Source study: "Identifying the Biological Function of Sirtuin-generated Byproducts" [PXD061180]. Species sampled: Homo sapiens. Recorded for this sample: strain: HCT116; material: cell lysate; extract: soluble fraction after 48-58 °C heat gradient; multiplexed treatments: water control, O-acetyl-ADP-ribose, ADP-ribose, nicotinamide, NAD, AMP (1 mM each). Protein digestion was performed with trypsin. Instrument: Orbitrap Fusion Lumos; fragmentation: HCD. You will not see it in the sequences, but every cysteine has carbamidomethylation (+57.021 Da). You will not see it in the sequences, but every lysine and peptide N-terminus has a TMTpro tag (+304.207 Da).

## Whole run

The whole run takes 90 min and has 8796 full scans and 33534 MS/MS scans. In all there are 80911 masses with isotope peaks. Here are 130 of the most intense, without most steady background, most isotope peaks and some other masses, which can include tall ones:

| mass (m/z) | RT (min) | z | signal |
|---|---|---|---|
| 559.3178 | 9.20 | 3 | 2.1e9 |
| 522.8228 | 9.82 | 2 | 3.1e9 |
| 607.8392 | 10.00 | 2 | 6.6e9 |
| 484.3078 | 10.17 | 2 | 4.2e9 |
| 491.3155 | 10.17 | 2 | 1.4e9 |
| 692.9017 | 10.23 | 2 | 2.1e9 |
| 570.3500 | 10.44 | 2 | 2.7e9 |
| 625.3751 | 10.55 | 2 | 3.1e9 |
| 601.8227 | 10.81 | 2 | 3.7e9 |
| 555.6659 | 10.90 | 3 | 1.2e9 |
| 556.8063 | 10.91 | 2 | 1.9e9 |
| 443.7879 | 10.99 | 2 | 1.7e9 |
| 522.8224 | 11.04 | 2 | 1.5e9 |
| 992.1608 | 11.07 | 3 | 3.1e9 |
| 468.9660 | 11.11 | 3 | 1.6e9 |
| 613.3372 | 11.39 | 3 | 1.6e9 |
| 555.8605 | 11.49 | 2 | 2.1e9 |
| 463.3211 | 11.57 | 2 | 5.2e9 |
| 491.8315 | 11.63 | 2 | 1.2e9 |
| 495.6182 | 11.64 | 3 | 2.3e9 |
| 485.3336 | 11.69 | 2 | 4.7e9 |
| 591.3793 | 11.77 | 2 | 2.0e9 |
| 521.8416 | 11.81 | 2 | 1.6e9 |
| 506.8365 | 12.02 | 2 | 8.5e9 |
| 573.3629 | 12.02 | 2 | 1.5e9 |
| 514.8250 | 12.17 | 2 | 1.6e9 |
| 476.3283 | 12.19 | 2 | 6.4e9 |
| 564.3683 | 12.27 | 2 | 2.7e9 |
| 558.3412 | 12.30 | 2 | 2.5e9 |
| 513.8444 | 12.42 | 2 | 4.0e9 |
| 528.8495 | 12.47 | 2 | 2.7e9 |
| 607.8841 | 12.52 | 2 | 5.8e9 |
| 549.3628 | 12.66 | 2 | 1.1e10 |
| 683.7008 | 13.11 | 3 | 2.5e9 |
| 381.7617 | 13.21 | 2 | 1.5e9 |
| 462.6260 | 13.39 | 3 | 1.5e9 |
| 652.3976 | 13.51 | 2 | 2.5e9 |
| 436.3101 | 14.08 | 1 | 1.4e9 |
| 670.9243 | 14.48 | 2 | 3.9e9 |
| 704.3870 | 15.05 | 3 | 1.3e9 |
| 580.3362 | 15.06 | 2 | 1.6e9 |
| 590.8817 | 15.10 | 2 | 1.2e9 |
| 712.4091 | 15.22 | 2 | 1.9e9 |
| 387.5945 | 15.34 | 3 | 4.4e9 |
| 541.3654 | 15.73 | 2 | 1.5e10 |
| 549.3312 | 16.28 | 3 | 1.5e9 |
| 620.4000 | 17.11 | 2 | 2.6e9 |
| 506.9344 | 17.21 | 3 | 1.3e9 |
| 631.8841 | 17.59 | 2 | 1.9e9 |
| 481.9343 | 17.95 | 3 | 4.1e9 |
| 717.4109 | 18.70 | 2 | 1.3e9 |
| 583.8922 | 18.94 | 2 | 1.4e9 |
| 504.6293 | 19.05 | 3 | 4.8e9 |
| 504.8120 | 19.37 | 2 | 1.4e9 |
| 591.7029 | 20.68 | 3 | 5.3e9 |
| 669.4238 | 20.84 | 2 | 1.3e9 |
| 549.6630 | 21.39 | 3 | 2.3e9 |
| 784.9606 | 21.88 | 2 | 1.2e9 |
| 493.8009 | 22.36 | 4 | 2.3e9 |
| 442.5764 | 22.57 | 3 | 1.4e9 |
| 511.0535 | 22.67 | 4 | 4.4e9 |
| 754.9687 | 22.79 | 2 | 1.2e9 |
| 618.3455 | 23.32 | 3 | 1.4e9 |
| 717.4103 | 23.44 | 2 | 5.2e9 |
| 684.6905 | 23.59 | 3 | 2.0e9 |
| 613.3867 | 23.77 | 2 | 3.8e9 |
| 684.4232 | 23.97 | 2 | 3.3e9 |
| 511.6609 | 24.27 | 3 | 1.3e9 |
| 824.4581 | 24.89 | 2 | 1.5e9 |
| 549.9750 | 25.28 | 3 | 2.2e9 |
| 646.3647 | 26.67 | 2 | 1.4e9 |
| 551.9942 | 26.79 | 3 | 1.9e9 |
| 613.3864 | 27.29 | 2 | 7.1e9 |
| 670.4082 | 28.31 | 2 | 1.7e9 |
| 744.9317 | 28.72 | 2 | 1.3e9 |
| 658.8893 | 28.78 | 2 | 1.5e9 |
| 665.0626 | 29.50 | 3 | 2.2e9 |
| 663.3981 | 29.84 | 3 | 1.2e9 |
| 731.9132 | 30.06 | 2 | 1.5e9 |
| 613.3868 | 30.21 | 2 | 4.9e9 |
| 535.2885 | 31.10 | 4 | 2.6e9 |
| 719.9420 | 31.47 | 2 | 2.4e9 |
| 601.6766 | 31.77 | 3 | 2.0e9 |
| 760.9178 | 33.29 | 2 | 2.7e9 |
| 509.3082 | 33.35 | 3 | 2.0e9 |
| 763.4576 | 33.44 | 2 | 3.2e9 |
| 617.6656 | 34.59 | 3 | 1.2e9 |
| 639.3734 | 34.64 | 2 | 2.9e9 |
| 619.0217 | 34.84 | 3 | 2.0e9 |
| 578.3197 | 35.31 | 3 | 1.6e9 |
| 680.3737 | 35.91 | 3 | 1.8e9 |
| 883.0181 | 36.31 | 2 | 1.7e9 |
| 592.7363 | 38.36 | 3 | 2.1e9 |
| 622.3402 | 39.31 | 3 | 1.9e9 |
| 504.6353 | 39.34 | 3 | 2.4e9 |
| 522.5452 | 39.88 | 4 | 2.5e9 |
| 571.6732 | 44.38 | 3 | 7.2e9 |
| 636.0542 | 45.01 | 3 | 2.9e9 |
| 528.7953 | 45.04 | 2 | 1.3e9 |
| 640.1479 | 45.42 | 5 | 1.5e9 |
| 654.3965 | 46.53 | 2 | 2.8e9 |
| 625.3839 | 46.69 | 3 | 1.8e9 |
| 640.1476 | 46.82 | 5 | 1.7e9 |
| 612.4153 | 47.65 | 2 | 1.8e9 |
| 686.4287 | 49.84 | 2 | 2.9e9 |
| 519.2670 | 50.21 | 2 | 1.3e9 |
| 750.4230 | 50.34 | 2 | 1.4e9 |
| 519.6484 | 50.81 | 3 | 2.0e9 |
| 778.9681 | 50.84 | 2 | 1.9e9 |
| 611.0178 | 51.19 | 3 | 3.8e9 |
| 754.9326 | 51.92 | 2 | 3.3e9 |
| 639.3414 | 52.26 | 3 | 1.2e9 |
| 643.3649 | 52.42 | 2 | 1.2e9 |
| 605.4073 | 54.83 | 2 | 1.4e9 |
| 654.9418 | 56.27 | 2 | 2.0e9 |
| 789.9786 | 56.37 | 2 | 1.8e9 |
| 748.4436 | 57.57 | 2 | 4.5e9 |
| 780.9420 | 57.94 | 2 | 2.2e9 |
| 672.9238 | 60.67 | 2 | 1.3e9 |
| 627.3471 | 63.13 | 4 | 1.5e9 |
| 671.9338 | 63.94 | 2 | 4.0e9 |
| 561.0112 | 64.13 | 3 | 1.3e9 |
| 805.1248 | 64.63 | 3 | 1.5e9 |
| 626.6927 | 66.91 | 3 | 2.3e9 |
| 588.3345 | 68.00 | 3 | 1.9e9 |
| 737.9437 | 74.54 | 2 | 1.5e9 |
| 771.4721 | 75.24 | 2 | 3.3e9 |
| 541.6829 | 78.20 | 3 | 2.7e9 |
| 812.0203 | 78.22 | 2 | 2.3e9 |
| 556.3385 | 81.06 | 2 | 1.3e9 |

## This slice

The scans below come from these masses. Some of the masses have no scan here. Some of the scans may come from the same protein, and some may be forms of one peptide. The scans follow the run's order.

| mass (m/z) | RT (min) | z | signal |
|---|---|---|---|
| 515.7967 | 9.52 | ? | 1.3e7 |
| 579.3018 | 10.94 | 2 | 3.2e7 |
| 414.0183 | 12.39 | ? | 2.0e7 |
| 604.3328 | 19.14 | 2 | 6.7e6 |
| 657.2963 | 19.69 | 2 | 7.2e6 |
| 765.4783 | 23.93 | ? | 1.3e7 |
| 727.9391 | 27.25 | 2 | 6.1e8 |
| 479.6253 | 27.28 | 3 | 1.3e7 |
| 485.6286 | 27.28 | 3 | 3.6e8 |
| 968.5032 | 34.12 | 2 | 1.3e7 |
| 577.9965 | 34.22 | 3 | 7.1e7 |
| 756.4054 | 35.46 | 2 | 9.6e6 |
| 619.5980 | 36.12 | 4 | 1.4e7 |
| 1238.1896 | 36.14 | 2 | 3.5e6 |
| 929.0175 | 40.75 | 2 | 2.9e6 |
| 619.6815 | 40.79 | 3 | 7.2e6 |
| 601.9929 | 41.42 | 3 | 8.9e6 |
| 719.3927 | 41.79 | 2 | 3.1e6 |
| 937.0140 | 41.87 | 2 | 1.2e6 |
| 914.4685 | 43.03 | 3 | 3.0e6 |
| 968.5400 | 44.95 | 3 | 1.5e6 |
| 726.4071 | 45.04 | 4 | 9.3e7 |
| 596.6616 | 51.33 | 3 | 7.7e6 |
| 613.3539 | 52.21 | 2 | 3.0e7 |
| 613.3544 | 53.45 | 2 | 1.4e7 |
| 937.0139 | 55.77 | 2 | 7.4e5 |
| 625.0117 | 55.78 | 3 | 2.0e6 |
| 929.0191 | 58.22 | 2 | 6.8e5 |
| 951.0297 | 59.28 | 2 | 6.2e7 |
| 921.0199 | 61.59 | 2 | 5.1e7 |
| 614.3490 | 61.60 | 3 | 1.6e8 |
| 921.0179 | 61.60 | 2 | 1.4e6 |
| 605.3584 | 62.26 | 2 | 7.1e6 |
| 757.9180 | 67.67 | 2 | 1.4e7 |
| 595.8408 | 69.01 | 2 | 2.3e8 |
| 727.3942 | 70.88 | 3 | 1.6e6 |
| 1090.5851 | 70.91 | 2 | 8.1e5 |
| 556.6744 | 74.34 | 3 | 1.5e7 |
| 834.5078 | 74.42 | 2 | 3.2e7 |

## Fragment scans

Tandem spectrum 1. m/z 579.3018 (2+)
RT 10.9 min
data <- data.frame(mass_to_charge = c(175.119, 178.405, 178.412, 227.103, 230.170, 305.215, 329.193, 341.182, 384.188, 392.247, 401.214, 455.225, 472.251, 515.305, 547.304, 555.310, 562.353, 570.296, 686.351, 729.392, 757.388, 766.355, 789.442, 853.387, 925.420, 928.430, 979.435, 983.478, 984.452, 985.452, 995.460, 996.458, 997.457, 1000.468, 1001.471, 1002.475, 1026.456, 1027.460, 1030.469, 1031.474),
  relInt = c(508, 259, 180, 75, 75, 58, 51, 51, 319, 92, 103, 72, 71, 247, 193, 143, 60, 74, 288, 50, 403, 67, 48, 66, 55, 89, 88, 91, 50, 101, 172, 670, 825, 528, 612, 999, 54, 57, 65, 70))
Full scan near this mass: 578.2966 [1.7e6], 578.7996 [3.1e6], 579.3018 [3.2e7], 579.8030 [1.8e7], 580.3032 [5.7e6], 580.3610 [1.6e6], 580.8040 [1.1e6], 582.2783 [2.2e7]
Labelled peaks: 175.119 y(1); 401.214 y(3); 472.251 y(4); 766.355 y(6); 392.247 b(1); 555.310 b(2); 686.351 b(3); 757.388 b(4); 983.478 b(6); 384.188 y(3)-NH3; 455.225 y(4)-NH3; 729.392 a(4); 570.296 prec-H2O²⁺; 305.215 cleaved tag
Top candidate: SYMAPER (98%)
Source protein: Dual specificity mitogen-activated protein kinase kinase 2 (MAP2K2, P36507)

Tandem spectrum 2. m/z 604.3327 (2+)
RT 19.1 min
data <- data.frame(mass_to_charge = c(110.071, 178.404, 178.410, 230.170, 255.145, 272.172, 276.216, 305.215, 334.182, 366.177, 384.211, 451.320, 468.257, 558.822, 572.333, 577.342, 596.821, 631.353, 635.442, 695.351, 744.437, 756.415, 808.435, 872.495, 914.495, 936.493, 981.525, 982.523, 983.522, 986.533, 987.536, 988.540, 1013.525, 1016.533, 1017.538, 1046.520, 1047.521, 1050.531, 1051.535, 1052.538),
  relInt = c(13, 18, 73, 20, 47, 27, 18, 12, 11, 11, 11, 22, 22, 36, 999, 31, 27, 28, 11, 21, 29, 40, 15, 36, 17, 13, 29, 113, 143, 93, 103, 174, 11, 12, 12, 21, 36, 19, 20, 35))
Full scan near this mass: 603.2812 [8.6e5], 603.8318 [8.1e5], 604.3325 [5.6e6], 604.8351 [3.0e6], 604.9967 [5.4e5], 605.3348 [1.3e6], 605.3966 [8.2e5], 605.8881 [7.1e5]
Labelled peaks: 272.172 y(2); 756.415 y(6); 695.351 b(3); 808.435 b(4); 936.493 b(5); 255.145 y(2)-NH3; 631.353 b(3)-CH4SO; 744.437 b(4)-CH4SO; 872.495 b(5)-CH4SO; 572.333 prec-CH4SO²⁺; 305.215 cleaved tag
Top candidate: M(+15.99)GWIQPR (90%)
Source protein: Ribosome biogenesis protein BOP1 (BOP1, Q14137)

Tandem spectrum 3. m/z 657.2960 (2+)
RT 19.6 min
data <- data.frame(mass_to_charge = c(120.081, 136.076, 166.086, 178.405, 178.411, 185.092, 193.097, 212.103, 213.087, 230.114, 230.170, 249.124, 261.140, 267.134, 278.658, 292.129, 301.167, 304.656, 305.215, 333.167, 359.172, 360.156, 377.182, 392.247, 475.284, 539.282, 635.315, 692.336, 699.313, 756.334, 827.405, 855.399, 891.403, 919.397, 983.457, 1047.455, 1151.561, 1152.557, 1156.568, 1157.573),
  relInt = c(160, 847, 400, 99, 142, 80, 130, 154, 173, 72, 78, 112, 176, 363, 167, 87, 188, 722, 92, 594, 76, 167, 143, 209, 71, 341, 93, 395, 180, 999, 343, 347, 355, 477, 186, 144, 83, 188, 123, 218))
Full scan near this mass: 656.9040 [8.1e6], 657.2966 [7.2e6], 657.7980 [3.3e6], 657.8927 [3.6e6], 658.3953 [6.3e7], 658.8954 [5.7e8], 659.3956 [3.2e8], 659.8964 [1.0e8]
Labelled peaks: 166.086 y(1); 267.134 y(2); 392.247 b(1); 539.282 b(2); 699.313 b(3); 756.334 b(4); 919.397 b(5); 1047.455 b(6); 249.124 y(2)-H2O; 377.182 y(3)-H2O; 475.284 b(2)-CH4SO; 635.315 b(3)-CH4SO; 692.336 b(4)-CH4SO; 855.399 b(5)-CH4SO; 983.457 b(6)-CH4SO; 891.403 a(5); 212.103 QT-H2O internal; 230.114 QT internal; 292.129 YQ internal; 120.081 F immonium; 136.076 Y immonium; 305.215 cleaved tag
Top candidate: SM(+15.99)CGYQTF (99%)
Source protein: N-acetylglucosamine-6-sulfatase (GNS, P15586)

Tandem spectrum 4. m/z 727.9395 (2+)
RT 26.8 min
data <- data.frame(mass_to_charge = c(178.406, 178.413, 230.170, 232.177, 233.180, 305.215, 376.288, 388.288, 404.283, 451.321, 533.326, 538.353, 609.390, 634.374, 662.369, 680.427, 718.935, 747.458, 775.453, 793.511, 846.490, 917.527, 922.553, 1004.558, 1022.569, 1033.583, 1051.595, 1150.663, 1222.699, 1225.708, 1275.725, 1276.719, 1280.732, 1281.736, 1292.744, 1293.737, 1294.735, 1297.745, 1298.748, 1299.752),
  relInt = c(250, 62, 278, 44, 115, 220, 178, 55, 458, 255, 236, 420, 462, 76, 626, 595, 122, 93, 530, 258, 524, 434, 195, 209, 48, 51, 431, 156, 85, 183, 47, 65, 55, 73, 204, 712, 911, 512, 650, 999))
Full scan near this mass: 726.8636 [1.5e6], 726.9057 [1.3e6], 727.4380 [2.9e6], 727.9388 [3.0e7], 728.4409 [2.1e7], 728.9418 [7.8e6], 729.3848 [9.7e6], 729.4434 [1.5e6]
Labelled peaks: 451.321 y(1); 538.353 y(2); 609.390 y(3); 680.427 y(4); 793.511 y(5); 922.553 y(6); 1051.595 y(7); 404.283 b(1); 533.326 b(2); 662.369 b(3); 775.453 b(4); 846.490 b(5); 917.527 b(6); 1004.558 b(7); 1033.583 y(7)-H2O; 376.288 a(1); 634.374 a(3); 747.458 a(4); 718.935 prec-H2O²⁺; 305.215 cleaved tag
Top candidate: VEEIAASK (99%)
Source protein: Large ribosomal subunit protein eL20 (RPL18A, Q02543)

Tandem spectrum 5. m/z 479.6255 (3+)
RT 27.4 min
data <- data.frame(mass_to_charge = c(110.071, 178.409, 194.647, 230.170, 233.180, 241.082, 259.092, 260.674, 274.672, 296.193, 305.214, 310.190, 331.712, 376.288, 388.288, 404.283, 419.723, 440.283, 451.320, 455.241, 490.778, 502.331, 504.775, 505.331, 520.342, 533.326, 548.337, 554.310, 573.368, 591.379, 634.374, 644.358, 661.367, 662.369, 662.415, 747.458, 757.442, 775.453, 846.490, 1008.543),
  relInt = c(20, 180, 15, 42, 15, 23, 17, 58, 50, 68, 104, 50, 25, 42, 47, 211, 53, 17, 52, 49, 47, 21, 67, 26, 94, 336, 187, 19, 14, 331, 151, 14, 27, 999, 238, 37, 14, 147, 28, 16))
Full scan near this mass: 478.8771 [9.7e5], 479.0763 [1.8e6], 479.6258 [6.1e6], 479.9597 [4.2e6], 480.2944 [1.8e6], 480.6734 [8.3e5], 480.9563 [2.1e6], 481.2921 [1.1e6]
Relative to scan 4, this peptide measures about 18.01 Da lighter. Shared peaks include that scan's b(1), b(2), b(3), b(4), b(5) and y(1). Shifted by that mass: that scan's y(2) to 520.342, y(3) to 591.379, y(4) to 662.415.
Labelled peaks: 451.320 y(1); 520.342 y(2); 260.674 y(2)²⁺; 591.379 y(3); 296.193 y(3)²⁺; 662.415 y(4); 331.712 y(4)²⁺; 404.283 b(1); 533.326 b(2); 662.369 b(3); 775.453 b(4); 846.490 b(5); 502.331 y(2)-H2O; 573.368 y(3)-H2O; 644.358 b(3)-H2O; 757.442 b(4)-H2O; 376.288 a(1); 505.331 a(2); 634.374 a(3); 747.458 a(4); 241.082 EE-H2O internal; 259.092 EE internal; 305.214 cleaved tag
Top candidate: VEEIAAS(-18.01)K (90%)
Source protein: Large ribosomal subunit protein eL20 (RPL18A, Q02543)

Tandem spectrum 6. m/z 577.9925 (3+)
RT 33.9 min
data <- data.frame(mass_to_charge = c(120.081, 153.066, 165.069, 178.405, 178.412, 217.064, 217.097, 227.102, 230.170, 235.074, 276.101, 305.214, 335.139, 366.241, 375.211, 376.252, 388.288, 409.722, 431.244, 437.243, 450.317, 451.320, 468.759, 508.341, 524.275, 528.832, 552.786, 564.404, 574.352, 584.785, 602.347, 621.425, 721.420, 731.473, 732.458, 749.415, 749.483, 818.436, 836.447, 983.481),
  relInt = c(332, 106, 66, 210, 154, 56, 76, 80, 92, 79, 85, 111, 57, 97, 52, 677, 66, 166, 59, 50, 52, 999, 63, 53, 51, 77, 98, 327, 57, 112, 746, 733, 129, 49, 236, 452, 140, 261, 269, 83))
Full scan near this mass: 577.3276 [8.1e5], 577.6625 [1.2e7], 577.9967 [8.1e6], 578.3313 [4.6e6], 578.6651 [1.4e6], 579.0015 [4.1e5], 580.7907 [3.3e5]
Labelled peaks: 451.320 y(1); 564.404 y(2); 621.425 y(3); 749.483 y(4); 376.252 b(1); 602.347 b(3); 749.415 b(4); 836.447 b(5); 983.481 b(6); 731.473 y(4)-H2O; 732.458 y(4)-NH3; 818.436 b(5)-H2O; 574.352 a(3); 721.420 a(4); 217.064 SM(+15.99)-H2O internal; 227.102 PE internal; 235.074 SM(+15.99) internal; 276.101 M(+15.99)Q internal; 120.081 F immonium; 305.214 cleaved tag
Top candidate: APEFSM(+15.99)QGLK (99%)
Source protein: Epithelial cell adhesion molecule (EPCAM, P16422)

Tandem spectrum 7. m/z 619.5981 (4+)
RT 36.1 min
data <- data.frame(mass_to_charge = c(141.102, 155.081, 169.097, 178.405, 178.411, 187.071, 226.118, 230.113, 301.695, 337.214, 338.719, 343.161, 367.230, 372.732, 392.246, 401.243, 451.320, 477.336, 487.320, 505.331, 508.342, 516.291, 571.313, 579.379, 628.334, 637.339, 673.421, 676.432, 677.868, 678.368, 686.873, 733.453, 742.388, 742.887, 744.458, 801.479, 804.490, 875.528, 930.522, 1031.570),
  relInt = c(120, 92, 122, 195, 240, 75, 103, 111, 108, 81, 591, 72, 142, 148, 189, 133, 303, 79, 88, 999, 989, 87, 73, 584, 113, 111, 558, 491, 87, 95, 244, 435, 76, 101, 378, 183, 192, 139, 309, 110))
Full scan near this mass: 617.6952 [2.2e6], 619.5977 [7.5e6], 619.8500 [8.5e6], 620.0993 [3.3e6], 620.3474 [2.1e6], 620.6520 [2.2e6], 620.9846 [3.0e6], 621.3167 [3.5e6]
Labelled peaks: 451.320 y(1); 508.342 y(2); 579.379 y(3); 676.432 y(4); 338.719 y(4)²⁺; 733.453 y(5); 367.230 y(5)²⁺; 804.490 y(6); 875.528 y(7); 392.246 b(1); 505.331 b(2); 673.421 b(4); 744.458 b(5); 801.479 b(6); 930.522 b(7); 1031.570 b(8); 487.320 b(2)-H2O; 477.336 a(2); 141.102 PA-CO internal; 155.081 GP internal; 169.097 PA internal; 187.071 GE internal; 226.118 AGP internal; 230.113 TQ internal; 343.161 NVE internal
Top candidate: SIPAAGETQNVEVAAGPAGK (99%)
Source protein: Spliceosome associated factor 3, U4/U6 recycling protein (SART3, Q15020)

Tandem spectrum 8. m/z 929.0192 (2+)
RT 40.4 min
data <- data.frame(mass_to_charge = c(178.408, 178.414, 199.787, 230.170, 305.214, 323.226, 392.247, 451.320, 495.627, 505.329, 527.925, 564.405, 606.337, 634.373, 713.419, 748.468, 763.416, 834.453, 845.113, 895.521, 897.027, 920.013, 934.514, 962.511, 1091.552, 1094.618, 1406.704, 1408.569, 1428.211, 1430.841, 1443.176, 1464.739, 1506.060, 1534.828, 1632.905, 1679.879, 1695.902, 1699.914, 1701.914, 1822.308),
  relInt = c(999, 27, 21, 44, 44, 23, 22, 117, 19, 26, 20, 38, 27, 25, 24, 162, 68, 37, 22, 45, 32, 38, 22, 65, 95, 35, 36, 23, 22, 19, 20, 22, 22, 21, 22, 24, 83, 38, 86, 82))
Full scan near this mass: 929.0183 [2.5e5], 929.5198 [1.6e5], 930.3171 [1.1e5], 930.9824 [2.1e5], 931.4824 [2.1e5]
Labelled peaks: 451.320 y(1); 564.405 y(2); 895.521 y(4); 1094.618 y(6); 392.247 b(1); 505.329 b(2); 634.373 b(3); 763.416 b(4); 834.453 b(5); 962.511 b(6); 1091.552 b(7); 1406.704 b(9); 748.468 y(3)-H2O; 934.514 a(6); 920.013 prec-H2O²⁺; 305.214 cleaved tag
Top candidate: SLEEAQEW(+15.99)LK (90%)
Source protein: Ethylmalonyl-CoA decarboxylase (ECHDC1, Q9NTX5)

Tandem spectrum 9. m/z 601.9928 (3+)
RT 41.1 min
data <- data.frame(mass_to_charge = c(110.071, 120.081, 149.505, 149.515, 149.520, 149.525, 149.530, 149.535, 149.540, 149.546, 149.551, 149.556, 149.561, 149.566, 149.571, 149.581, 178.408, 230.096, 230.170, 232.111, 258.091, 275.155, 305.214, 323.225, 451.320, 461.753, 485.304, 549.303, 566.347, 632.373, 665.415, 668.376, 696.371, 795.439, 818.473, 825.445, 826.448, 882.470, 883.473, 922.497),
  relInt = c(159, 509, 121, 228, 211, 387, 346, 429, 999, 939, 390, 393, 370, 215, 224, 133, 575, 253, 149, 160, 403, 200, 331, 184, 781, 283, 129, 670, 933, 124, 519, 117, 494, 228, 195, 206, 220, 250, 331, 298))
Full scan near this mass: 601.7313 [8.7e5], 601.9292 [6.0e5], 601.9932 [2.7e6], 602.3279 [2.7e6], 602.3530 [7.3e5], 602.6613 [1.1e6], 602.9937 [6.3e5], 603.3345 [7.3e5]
Labelled peaks: 451.320 y(1); 566.347 y(2); 665.415 y(3); 825.445 y(4); 922.497 y(5); 461.753 y(5)²⁺; 549.303 b(2); 696.371 b(3); 795.439 b(4); 882.470 b(5); 485.304 b(2)-CH4SO; 632.373 b(3)-CH4SO; 818.473 b(5)-CH4SO; 668.376 a(3); 120.081 F immonium; 305.214 cleaved tag; 826.448 y(4) M+1
Top candidate: PM(+15.99)FVSPCVDK (95%)
Source protein: Spliceosome associated factor 3, U4/U6 recycling protein (SART3, Q15020)

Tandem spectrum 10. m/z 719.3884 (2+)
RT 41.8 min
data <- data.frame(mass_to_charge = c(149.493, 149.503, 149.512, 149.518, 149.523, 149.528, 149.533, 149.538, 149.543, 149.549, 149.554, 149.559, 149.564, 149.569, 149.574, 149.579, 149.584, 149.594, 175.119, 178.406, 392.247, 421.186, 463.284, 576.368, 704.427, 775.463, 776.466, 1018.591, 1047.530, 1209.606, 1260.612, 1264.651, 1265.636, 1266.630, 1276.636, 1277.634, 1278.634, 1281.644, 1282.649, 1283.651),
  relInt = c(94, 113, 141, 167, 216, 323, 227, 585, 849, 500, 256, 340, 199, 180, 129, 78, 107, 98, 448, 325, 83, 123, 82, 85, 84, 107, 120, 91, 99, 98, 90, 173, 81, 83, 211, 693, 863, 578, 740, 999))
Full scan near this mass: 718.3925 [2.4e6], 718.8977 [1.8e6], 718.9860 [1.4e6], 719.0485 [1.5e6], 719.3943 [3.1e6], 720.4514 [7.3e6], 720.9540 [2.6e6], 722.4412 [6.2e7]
Labelled peaks: 175.119 y(1); 421.186 y(3); 392.247 b(1); 463.284 b(2); 576.368 b(3); 704.427 b(4); 775.463 b(5)
Top candidate: SALQALEMDR (90%)
Source protein: Spliceosome associated factor 3, U4/U6 recycling protein (SART3, Q15020)

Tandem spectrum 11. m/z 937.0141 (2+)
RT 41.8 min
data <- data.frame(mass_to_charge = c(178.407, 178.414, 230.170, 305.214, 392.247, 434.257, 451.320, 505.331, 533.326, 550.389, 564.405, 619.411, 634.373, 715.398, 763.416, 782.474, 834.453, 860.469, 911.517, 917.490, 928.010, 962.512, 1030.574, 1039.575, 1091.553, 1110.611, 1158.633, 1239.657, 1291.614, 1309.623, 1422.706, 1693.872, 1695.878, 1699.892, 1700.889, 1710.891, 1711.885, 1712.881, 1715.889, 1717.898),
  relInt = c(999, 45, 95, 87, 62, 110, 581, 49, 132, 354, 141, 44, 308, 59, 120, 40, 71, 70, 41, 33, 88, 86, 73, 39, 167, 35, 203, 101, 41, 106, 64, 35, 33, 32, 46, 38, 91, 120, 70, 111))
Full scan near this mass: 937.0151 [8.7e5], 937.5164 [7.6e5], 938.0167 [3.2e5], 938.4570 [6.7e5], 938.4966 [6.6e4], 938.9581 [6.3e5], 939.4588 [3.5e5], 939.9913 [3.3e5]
Against scan 8, this peptide measures about 15.99 Da heavier. The peaks in common include scan 8's b(2), b(3), b(4), b(5), b(6), b(7), y(1) and y(2). Shifted by that mass: scan 8's b(9) to 1422.706, y(4) to 911.517, y(6) to 1110.611.
Labelled peaks: 451.320 y(1); 564.405 y(2); 782.474 y(3); 911.517 y(4); 1039.575 y(5); 1110.611 y(6); 1239.657 y(7); 392.247 b(1); 505.331 b(2); 634.373 b(3); 763.416 b(4); 834.453 b(5); 962.512 b(6); 1091.553 b(7); 1309.623 b(8); 1422.706 b(9); 1291.614 b(8)-H2O; 928.010 prec-H2O²⁺; 305.214 cleaved tag
Top candidate: SLEEAQEW(+31.99)LK (90%)
Source protein: Ethylmalonyl-CoA decarboxylase (ECHDC1, Q9NTX5)

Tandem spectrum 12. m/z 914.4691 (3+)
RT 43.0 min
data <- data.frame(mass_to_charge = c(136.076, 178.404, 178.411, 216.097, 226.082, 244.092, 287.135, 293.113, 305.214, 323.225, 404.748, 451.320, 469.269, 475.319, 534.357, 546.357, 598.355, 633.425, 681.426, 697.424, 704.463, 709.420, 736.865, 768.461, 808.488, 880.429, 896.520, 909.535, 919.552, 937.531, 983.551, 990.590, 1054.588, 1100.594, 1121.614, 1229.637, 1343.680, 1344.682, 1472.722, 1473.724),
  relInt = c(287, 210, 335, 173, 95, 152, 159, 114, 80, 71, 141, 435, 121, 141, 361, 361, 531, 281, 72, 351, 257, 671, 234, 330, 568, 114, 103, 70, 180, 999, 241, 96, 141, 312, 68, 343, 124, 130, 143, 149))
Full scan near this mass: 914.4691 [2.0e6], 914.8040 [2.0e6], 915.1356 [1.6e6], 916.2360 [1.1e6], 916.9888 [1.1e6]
Labelled peaks: 451.320 y(1); 598.355 y(2); 697.424 y(3); 768.461 y(4); 896.520 y(5); 983.551 y(6); 1054.588 y(7); 475.319 b(2); 546.357 b(3); 709.420 b(4); 808.488 b(5); 937.531 b(6); 1100.594 b(7); 1229.637 b(8); 1343.680 b(9); 1472.722 b(10); 534.357 y(2)-CH4SO; 633.425 y(3)-CH4SO; 704.463 y(4)-CH4SO; 919.552 y(6)-CH4SO; 990.590 y(7)-CH4SO; 681.426 a(4); 909.535 a(6); 216.097 SQ internal; 226.082 EN-H2O internal; 244.092 EN internal; 287.135 SQA internal; 293.113 EY internal; 136.076 Y immonium; 305.214 cleaved tag; 1344.682 b(9) M+1; 1473.724 b(10) M+1
Top candidate: GLAYVEYENESQASQAVM(+15.99)K (99%)
Source protein: Spliceosome associated factor 3, U4/U6 recycling protein (SART3, Q15020)

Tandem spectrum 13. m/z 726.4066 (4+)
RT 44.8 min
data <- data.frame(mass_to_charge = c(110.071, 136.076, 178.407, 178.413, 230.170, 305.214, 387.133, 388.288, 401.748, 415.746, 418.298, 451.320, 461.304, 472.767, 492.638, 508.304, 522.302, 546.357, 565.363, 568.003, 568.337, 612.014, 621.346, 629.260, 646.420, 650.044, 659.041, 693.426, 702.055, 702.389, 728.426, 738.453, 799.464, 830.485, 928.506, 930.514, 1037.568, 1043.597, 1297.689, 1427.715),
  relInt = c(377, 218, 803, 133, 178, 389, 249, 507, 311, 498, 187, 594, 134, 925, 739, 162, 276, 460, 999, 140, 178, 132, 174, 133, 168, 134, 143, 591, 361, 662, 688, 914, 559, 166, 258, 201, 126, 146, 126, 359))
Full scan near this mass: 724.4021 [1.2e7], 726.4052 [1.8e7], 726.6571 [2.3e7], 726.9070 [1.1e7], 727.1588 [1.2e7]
Labelled peaks: 451.320 y(1); 565.363 y(2); 728.426 y(3); 799.464 y(4); 928.506 y(5); 1427.715 y(9); 930.514 y(10)²⁺; 418.298 b(1); 546.357 b(2); 693.426 b(3); 830.485 b(4); 415.746 b(4)²⁺; 472.767 b(5)²⁺; 1043.597 b(6); 522.302 b(6)²⁺; 738.453 b(7)²⁺; 492.638 b(7)³⁺; 568.003 b(9)³⁺; 621.346 b(10)³⁺; 659.041 b(11)³⁺; 702.055 b(12)³⁺; 387.133 PEC internal; 629.260 PECLE internal; 646.420 NVK internal; 110.071 H immonium; 136.076 Y immonium; 305.214 cleaved tag; 568.337 b(9)³⁺ M+1; 702.389 b(12)³⁺ M+1
Top candidate: LQFHNVKPECLEAYNK (99%)
Source protein: Protein NipSnap homolog 2 (NIPSNAP2, O75323)

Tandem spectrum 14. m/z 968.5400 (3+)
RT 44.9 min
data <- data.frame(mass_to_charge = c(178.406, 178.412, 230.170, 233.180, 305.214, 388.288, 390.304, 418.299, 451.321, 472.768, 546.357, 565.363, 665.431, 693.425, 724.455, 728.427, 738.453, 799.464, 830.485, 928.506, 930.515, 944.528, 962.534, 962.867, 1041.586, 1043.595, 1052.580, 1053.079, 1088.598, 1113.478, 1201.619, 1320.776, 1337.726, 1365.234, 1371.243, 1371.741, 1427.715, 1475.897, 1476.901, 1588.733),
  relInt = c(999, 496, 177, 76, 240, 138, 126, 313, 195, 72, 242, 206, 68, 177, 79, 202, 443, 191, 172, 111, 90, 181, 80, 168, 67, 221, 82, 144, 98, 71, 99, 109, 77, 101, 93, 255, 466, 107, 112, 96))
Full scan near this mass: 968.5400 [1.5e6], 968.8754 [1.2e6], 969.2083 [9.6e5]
Labelled peaks: 451.321 y(1); 565.363 y(2); 728.427 y(3); 799.464 y(4); 928.506 y(5); 1041.586 y(6); 1201.619 y(7); 1427.715 y(9); 930.515 y(10)²⁺; 418.299 b(1); 546.357 b(2); 693.425 b(3); 830.485 b(4); 944.528 b(5); 472.768 b(5)²⁺; 1043.595 b(6); 1475.897 b(7); 738.453 b(7)²⁺; 1052.580 b(12)²⁺; 390.304 a(1); 665.431 a(3); 962.534 prec-NH3³⁺; 305.214 cleaved tag; 962.867 prec-NH3³⁺ M+1; 1053.079 b(12)²⁺ M+1; 1476.901 b(7) M+1
Top candidate: LQFHNVKPECLEAYNK with an M+1 precursor (99%)
Source protein: Protein NipSnap homolog 2 (NIPSNAP2, O75323)

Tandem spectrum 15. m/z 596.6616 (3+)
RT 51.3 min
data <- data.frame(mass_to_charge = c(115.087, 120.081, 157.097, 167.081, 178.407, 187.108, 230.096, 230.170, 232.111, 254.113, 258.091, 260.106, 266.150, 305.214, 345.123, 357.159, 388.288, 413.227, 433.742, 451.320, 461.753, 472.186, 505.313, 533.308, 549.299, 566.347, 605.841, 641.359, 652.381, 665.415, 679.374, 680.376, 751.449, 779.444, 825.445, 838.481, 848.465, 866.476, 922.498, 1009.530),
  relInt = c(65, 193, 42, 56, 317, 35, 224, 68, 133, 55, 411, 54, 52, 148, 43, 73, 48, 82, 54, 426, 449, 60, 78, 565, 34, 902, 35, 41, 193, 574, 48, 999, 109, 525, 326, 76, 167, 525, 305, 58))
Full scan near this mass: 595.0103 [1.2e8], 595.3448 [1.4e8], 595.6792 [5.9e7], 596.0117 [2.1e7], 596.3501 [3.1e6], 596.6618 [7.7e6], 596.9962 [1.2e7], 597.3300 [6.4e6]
Compared with scan 9, the neutral mass is about 15.99 Da lighter. Recurring here: scan 9's y(1), y(2), y(3), y(4), y(5) and y(5)²⁺. Shifted by that mass: scan 9's b(2) to 533.308, b(3) to 680.376, b(4) to 779.444, b(5) to 866.476.
Labelled peaks: 451.320 y(1); 566.347 y(2); 665.415 y(3); 825.445 y(4); 413.227 y(4)²⁺; 922.498 y(5); 461.753 y(5)²⁺; 1009.530 y(6); 533.308 b(2); 680.376 b(3); 779.444 b(4); 866.476 b(5); 848.465 b(5)-H2O; 505.313 a(2); 652.381 a(3); 751.449 a(4); 838.481 a(5); 187.108 VS internal; 230.096 PC-CO internal; 232.111 CV-CO internal; 258.091 PC internal; 260.106 CV internal; 345.123 SPC internal; 357.159 PCV internal; 472.186 PCVD internal; 120.081 F immonium; 305.214 cleaved tag
Top candidate: PMFVSPCVDK (99%)
Source protein: Spliceosome associated factor 3, U4/U6 recycling protein (SART3, Q15020)

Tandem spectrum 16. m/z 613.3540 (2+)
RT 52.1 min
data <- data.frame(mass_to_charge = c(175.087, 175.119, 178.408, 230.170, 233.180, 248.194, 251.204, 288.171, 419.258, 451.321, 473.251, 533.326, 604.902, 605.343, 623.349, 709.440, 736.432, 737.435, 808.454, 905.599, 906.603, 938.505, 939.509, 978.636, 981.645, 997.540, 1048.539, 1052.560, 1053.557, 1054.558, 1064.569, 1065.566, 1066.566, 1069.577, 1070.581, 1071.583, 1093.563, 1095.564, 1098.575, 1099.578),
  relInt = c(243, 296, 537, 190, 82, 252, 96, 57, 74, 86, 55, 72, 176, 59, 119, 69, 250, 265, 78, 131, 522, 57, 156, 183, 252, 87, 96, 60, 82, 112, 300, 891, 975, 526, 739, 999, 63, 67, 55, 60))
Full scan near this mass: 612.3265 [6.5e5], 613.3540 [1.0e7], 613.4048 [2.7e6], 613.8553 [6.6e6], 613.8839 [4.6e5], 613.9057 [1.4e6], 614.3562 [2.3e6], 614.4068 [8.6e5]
Labelled peaks: 175.119 y(1); 419.258 b(1); 623.349 b(3); 736.432 b(4); 938.505 b(5); 473.251 y(3)-NH3; 605.343 b(3)-H2O
Top candidate: NFGIW(+15.99)LR (40%)
Source protein: Large ribosomal subunit protein eL20 (RPL18A, Q02543), if the peptide is right

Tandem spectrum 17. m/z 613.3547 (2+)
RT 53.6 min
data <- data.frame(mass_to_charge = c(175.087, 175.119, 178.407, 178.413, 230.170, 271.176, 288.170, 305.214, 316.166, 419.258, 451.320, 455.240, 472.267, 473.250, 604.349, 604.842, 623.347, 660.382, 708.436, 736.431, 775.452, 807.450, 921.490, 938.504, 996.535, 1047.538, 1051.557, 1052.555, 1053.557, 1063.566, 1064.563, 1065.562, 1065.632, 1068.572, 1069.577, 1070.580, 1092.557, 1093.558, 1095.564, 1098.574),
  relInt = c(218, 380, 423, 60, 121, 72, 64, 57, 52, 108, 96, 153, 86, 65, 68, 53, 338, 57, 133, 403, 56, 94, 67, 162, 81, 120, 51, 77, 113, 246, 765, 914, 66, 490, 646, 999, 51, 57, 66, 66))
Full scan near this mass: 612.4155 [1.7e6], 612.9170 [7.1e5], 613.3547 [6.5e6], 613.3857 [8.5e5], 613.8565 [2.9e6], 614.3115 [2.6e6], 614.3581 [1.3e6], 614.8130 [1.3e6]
Labelled peaks: 175.119 y(1); 660.382 y(5); 807.450 y(6); 419.258 b(1); 623.347 b(3); 736.431 b(4); 938.504 b(5); 271.176 y(2)-NH3; 472.267 y(3)-H2O; 473.250 y(3)-NH3; 708.436 a(4); 604.349 prec-H2O²⁺; 604.842 prec-NH3²⁺; 305.214 cleaved tag
Top candidate: NFGIW(+15.99)LR (90%)
Source protein: Large ribosomal subunit protein eL20 (RPL18A, Q02543)

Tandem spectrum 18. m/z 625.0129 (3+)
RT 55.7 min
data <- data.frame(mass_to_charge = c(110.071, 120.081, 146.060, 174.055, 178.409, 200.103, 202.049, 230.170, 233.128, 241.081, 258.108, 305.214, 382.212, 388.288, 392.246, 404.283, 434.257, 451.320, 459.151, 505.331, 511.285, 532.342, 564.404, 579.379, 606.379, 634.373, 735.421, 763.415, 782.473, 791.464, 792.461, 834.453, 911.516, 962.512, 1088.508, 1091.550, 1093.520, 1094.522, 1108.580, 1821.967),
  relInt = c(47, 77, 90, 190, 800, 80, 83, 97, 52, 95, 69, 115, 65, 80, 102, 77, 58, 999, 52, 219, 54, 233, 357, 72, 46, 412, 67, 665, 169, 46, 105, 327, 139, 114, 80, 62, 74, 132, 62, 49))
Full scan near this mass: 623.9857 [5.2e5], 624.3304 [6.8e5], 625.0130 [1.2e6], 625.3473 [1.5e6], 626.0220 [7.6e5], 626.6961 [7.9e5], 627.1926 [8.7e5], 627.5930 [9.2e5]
Same neutral mass as scan 11, in a different charge state, but 14 min later. Shared peaks include scan 11's b(4), b(5), b(6), b(7), y(1), y(2), y(3) and y(4).
Labelled peaks: 451.320 y(1); 564.404 y(2); 782.473 y(3); 911.516 y(4); 392.246 b(1); 505.331 b(2); 634.373 b(3); 763.415 b(4); 834.453 b(5); 962.512 b(6); 1091.550 b(7); 511.285 y(5)-H2O²⁺; 606.379 a(3); 735.421 a(4); 200.103 AQ internal; 258.108 QE internal; 305.214 cleaved tag
Top candidate: SLEEAQEW(+31.99)LK (90%)
Source protein: Ethylmalonyl-CoA decarboxylase (ECHDC1, Q9NTX5)

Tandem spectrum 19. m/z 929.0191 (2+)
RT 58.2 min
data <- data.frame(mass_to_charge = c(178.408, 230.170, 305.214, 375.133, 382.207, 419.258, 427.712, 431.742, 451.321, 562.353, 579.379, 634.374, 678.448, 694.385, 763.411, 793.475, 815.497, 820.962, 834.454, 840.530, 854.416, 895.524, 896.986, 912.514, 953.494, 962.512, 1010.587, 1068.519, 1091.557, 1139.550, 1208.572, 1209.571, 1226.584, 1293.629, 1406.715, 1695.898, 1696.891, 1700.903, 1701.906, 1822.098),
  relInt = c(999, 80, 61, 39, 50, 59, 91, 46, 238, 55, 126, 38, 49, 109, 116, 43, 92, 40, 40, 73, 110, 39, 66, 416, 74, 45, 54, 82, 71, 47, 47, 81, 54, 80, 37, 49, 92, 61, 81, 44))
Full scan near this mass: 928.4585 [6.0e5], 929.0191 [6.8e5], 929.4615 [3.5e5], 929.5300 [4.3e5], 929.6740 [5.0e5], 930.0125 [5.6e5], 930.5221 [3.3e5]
Same precursor as scan 8, but 18 min later. Recurring here: scan 8's b(3), b(4), b(5), b(6), b(7), b(9), y(1) and y(4).
Labelled peaks: 451.321 y(1); 895.524 y(4); 634.374 b(3); 763.411 b(4); 834.454 b(5); 962.512 b(6); 1091.557 b(7); 1293.629 b(8); 1406.715 b(9); 305.214 cleaved tag
Top candidate: SLEEAQEW(+15.99)LK (90%)
Source protein: Ethylmalonyl-CoA decarboxylase (ECHDC1, Q9NTX5)

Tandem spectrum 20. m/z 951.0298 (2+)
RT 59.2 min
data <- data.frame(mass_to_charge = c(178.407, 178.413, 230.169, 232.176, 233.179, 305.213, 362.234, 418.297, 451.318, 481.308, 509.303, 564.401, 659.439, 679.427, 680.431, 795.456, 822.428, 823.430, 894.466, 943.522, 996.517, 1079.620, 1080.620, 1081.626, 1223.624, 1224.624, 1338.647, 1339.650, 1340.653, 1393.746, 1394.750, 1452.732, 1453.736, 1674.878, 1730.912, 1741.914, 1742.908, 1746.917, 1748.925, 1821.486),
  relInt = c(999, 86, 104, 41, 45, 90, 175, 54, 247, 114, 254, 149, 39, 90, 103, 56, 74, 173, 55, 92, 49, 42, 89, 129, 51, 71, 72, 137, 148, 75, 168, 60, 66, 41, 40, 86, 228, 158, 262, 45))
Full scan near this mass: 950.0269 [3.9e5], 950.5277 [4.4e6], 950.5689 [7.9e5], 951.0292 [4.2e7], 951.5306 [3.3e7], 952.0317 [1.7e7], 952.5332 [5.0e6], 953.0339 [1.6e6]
Labelled peaks: 451.318 y(1); 564.401 y(2); 679.427 y(3); 1079.620 y(7); 362.234 b(1); 509.303 b(2); 822.428 b(5); 481.308 a(2); 305.213 cleaved tag
Top candidate: GFPTDATLDDIK (99%)
Source protein: Lupus La protein (SSB, P05455)

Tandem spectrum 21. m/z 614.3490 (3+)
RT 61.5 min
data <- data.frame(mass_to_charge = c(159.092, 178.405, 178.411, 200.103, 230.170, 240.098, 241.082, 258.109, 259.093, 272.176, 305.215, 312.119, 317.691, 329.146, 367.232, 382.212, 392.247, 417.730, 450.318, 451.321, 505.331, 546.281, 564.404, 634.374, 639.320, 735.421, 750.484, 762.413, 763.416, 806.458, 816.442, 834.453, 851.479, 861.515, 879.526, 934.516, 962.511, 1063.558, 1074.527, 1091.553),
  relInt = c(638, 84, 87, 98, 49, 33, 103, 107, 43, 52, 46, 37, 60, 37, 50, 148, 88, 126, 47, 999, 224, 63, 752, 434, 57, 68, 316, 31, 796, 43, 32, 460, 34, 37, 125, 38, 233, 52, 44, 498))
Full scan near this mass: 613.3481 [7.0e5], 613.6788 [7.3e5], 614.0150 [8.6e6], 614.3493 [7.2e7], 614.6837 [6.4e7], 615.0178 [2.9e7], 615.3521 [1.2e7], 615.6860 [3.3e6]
Compared with scan 19, the neutral mass is about 16.00 Da lighter. The peaks in common include scan 19's b(3), b(4), b(5), b(6), b(7) and y(1). Shifted by that mass: that scan's y(4) to 879.526.
Labelled peaks: 451.321 y(1); 564.404 y(2); 750.484 y(3); 879.526 y(4); 392.247 b(1); 505.331 b(2); 634.374 b(3); 763.416 b(4); 834.453 b(5); 962.511 b(6); 1091.553 b(7); 367.232 y(3)-NH3²⁺; 861.515 y(4)-H2O; 816.442 b(5)-H2O; 1074.527 b(7)-NH3; 735.421 a(4); 806.458 a(5); 934.516 a(6); 1063.558 a(7); 200.103 AQ internal; 240.098 QE-H2O internal; 241.082 EE-H2O internal; 258.109 QE internal; 259.093 EE internal; 329.146 EAQ internal; 159.092 W immonium; 305.215 cleaved tag
Top candidate: SLEEAQEWLK (99%)
Source protein: Ethylmalonyl-CoA decarboxylase (ECHDC1, Q9NTX5)

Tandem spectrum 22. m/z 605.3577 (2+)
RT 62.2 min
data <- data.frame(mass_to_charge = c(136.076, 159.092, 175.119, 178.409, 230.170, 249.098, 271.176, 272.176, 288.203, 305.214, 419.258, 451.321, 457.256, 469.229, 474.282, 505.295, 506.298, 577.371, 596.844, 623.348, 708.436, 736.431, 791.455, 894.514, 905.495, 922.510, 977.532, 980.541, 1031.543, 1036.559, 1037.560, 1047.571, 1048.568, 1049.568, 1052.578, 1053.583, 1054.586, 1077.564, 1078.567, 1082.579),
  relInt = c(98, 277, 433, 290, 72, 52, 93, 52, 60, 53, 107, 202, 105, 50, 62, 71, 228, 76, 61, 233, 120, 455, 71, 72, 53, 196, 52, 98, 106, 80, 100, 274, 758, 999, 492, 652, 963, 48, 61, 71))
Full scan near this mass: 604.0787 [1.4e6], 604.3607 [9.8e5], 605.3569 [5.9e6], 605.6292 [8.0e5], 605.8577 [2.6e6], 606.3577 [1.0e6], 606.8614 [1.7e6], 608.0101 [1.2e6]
Compared with scan 17, the neutral mass is about 15.99 Da lighter. Shared peaks include scan 17's b(1), b(3), b(4) and y(1). Shifted by that mass: that scan's b(5) to 922.510, y(6) to 791.455.
Labelled peaks: 175.119 y(1); 288.203 y(2); 474.282 y(3); 791.455 y(6); 419.258 b(1); 623.348 b(3); 736.431 b(4); 922.510 b(5); 271.176 y(2)-NH3; 457.256 y(3)-NH3; 708.436 a(4); 894.514 a(5); 596.844 prec-NH3²⁺; 159.092 W immonium; 305.214 cleaved tag
Top candidate: NFGIWLR (99%)
Source protein: Large ribosomal subunit protein eL20 (RPL18A, Q02543)

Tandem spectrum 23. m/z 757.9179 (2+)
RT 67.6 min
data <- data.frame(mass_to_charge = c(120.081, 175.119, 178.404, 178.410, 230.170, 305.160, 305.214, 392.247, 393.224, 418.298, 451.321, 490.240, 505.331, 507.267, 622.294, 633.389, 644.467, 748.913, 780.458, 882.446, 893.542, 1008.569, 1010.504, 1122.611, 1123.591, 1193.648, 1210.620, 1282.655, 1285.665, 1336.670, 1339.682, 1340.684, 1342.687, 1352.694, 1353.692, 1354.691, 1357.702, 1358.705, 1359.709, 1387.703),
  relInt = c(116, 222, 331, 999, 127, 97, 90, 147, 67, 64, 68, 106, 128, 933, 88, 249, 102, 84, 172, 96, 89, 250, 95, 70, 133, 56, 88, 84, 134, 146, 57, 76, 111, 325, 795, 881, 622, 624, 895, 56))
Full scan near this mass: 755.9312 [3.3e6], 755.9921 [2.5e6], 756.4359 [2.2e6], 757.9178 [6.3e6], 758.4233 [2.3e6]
Labelled peaks: 175.119 y(1); 393.224 y(3); 507.267 y(4); 622.294 y(5); 882.446 y(7); 1010.504 y(8); 1123.591 y(9); 392.247 b(1); 505.331 b(2); 633.389 b(3); 780.458 b(4); 893.542 b(5); 1008.569 b(6); 1122.611 b(7); 1193.648 b(8); 305.160 y(2)-NH3; 490.240 y(4)-NH3; 748.913 prec-H2O²⁺; 120.081 F immonium; 305.214 cleaved tag
Top candidate: SIQFLDNAFR (99%)
Source protein: N-acetylglucosamine-6-sulfatase (GNS, P15586)

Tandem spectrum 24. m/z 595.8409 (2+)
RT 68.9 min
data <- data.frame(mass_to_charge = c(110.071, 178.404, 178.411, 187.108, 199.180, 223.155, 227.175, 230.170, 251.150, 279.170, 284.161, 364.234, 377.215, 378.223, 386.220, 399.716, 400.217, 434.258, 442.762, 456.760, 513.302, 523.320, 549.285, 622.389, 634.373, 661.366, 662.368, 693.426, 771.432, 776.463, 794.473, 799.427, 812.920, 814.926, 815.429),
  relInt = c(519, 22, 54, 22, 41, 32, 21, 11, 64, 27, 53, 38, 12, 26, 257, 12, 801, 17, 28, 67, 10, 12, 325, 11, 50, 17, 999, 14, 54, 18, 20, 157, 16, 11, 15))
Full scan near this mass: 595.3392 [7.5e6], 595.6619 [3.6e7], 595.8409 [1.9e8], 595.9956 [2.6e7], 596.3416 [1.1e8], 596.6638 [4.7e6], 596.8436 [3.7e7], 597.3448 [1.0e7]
Labelled peaks: 279.170 y(2); 434.258 b(1); 549.285 b(2); 662.368 b(3); 799.427 b(4); 400.217 b(4)²⁺; 456.760 b(5)²⁺; 513.302 b(6)²⁺; 634.373 a(3); 771.432 a(4); 199.180 IL-CO internal; 223.155 LH-CO internal; 227.175 IL internal; 251.150 LH internal; 364.234 LHI internal; 110.071 H immonium
Top candidate: EDLHILF (95%)
Source protein: Lupus La protein (SSB, P05455)

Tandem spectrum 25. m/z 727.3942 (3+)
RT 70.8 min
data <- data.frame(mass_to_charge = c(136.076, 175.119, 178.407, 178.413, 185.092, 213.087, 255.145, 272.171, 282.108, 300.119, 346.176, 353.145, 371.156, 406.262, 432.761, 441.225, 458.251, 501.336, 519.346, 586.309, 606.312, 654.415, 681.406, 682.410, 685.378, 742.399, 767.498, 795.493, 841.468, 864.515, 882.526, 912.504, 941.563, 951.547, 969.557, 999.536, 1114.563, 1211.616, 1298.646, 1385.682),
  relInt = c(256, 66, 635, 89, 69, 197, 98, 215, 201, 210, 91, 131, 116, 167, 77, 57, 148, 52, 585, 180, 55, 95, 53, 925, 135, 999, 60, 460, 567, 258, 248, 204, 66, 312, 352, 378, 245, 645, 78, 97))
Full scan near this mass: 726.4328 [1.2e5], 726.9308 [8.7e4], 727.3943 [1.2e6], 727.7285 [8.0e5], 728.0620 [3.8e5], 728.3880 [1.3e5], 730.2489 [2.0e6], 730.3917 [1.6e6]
Labelled peaks: 175.119 y(1); 272.171 y(2); 458.251 y(3); 586.309 y(4); 685.378 y(5); 742.399 y(6); 841.468 y(7); 912.504 y(8); 999.536 y(9); 1114.563 y(10); 1211.616 y(11); 606.312 y(11)²⁺; 1298.646 y(12); 1385.682 y(13); 406.262 b(1); 519.346 b(2); 682.410 b(3); 795.493 b(4); 882.526 b(5); 969.557 b(6); 255.145 y(2)-NH3; 441.225 y(3)-NH3; 501.336 b(2)-H2O; 864.515 b(5)-H2O; 951.547 b(6)-H2O; 654.415 a(3); 767.498 a(4); 941.563 a(6); 185.092 SP internal; 213.087 PD internal; 282.108 SPD-H2O internal; 300.119 SPD internal; 371.156 PDSA internal; 136.076 Y immonium
Top candidate: TIYLSSPDSAVGVQWPR (99%)
Source protein: Inactive tyrosine-protein kinase PRAG1 (PRAG1, Q86YV5)

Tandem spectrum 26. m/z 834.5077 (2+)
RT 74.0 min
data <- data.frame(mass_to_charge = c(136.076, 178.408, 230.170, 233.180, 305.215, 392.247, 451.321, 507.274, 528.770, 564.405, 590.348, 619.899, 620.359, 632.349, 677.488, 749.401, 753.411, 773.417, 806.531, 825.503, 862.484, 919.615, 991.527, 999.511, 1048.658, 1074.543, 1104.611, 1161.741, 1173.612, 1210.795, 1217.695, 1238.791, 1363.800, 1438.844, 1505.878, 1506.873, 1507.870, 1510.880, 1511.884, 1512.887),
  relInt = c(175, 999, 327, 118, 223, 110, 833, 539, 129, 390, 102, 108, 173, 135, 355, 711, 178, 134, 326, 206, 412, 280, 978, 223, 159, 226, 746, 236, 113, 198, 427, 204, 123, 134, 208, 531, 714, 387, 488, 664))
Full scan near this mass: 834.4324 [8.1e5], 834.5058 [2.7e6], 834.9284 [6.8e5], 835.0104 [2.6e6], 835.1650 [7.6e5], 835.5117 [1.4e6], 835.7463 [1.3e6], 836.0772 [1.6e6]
Labelled peaks: 451.321 y(1); 564.405 y(2); 677.488 y(3); 806.531 y(4); 919.615 y(5); 1048.658 y(6); 1161.741 y(7); 392.247 b(1); 507.274 b(2); 620.359 b(3); 749.401 b(4); 862.484 b(5); 991.527 b(6); 1104.611 b(7); 1217.695 b(8); 825.503 prec-H2O²⁺; 305.215 cleaved tag
Top candidate: SDLEIELLK (99%)
Source protein: Protein FAM107B (FAM107B, Q9H098)

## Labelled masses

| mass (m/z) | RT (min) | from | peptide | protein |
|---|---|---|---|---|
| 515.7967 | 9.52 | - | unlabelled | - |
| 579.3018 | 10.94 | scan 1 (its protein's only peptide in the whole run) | SYMAPER | MAP2K2 (rests on one peptide) |
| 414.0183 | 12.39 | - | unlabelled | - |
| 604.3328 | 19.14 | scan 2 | M(+15.99)GWIQPR | BOP1 |
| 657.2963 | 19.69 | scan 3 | SM(+15.99)CGYQTF | GNS |
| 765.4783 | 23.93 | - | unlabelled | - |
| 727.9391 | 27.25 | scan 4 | VEEIAASK | RPL18A |
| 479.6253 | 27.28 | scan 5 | VEEIAAS(-18.01)K | RPL18A |
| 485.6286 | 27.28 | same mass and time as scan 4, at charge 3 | VEEIAASK | RPL18A |
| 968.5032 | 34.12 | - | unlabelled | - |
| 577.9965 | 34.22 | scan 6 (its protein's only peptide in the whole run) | APEFSM(+15.99)QGLK | EPCAM (rests on one peptide) |
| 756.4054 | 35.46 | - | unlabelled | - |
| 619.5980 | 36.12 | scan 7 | SIPAAGETQNVEVAAGPAGK | SART3 |
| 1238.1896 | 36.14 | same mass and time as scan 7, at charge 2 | SIPAAGETQNVEVAAGPAGK | SART3 |
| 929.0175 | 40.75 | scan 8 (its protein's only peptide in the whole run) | SLEEAQEW(+15.99)LK | ECHDC1 (rests on one peptide) |
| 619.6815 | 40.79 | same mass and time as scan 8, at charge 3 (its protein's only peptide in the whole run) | SLEEAQEW(+15.99)LK | ECHDC1 (rests on one peptide) |
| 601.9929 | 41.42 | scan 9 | PM(+15.99)FVSPCVDK | SART3 |
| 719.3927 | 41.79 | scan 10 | SALQALEMDR | SART3 |
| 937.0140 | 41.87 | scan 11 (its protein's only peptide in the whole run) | SLEEAQEW(+31.99)LK | ECHDC1 (rests on one peptide) |
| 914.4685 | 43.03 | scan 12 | GLAYVEYENESQASQAVM(+15.99)K | SART3 |
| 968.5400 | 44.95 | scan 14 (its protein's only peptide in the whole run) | LQFHNVKPECLEAYNK with an M+1 precursor | NIPSNAP2 (rests on one peptide) |
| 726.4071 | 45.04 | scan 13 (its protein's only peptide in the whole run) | LQFHNVKPECLEAYNK | NIPSNAP2 (rests on one peptide) |
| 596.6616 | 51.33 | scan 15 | PMFVSPCVDK | SART3 |
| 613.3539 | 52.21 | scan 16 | NFGIW(+15.99)LR (only a guess) | RPL18A, if the peptide is right |
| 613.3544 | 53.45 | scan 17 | NFGIW(+15.99)LR | RPL18A |
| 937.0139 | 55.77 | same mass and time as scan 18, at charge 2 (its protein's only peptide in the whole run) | SLEEAQEW(+31.99)LK | ECHDC1 (rests on one peptide) |
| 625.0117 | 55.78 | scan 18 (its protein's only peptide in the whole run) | SLEEAQEW(+31.99)LK | ECHDC1 (rests on one peptide) |
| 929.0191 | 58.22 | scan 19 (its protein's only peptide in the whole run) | SLEEAQEW(+15.99)LK | ECHDC1 (rests on one peptide) |
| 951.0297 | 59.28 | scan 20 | GFPTDATLDDIK | SSB |
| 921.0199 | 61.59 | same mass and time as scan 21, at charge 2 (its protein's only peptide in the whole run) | SLEEAQEWLK | ECHDC1 (rests on one peptide) |
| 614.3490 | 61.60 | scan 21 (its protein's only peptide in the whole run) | SLEEAQEWLK | ECHDC1 (rests on one peptide) |
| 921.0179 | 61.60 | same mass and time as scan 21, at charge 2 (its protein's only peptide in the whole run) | SLEEAQEWLK | ECHDC1 (rests on one peptide) |
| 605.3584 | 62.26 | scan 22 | NFGIWLR | RPL18A |
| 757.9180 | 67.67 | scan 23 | SIQFLDNAFR | GNS |
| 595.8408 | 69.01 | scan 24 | EDLHILF | SSB |
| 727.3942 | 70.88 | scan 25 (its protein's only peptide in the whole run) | TIYLSSPDSAVGVQWPR | PRAG1 (rests on one peptide) |
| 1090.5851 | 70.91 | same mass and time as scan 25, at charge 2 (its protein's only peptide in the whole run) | TIYLSSPDSAVGVQWPR | PRAG1 (rests on one peptide) |
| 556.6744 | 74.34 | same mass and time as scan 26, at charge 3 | SDLEIELLK | FAM107B |
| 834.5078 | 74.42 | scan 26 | SDLEIELLK | FAM107B |

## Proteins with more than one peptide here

- Scans 3 and 23: 2 peptides of N-acetylglucosamine-6-sulfatase (GNS, P15586). These scans cover residues 138-145 and 281-290 of its 552 residues.
- Scans 4, 5, 17 and 22: 2 peptides of Large ribosomal subunit protein eL20 (RPL18A, Q02543). These scans cover residues 77-83 and 129-136 of its 176 residues. Scan 16 may belong here too.
- Scans 7, 9, 10, 12 and 15: 4 peptides of Spliceosome associated factor 3, U4/U6 recycling protein (SART3, Q15020). These scans cover residues 650-669, 758-767, 774-783 and 842-860 of its 963 residues.
- Scans 20 and 24: 2 peptides of Lupus La protein (SSB, P05455). These scans cover residues 117-128 and 247-253 of its 408 residues.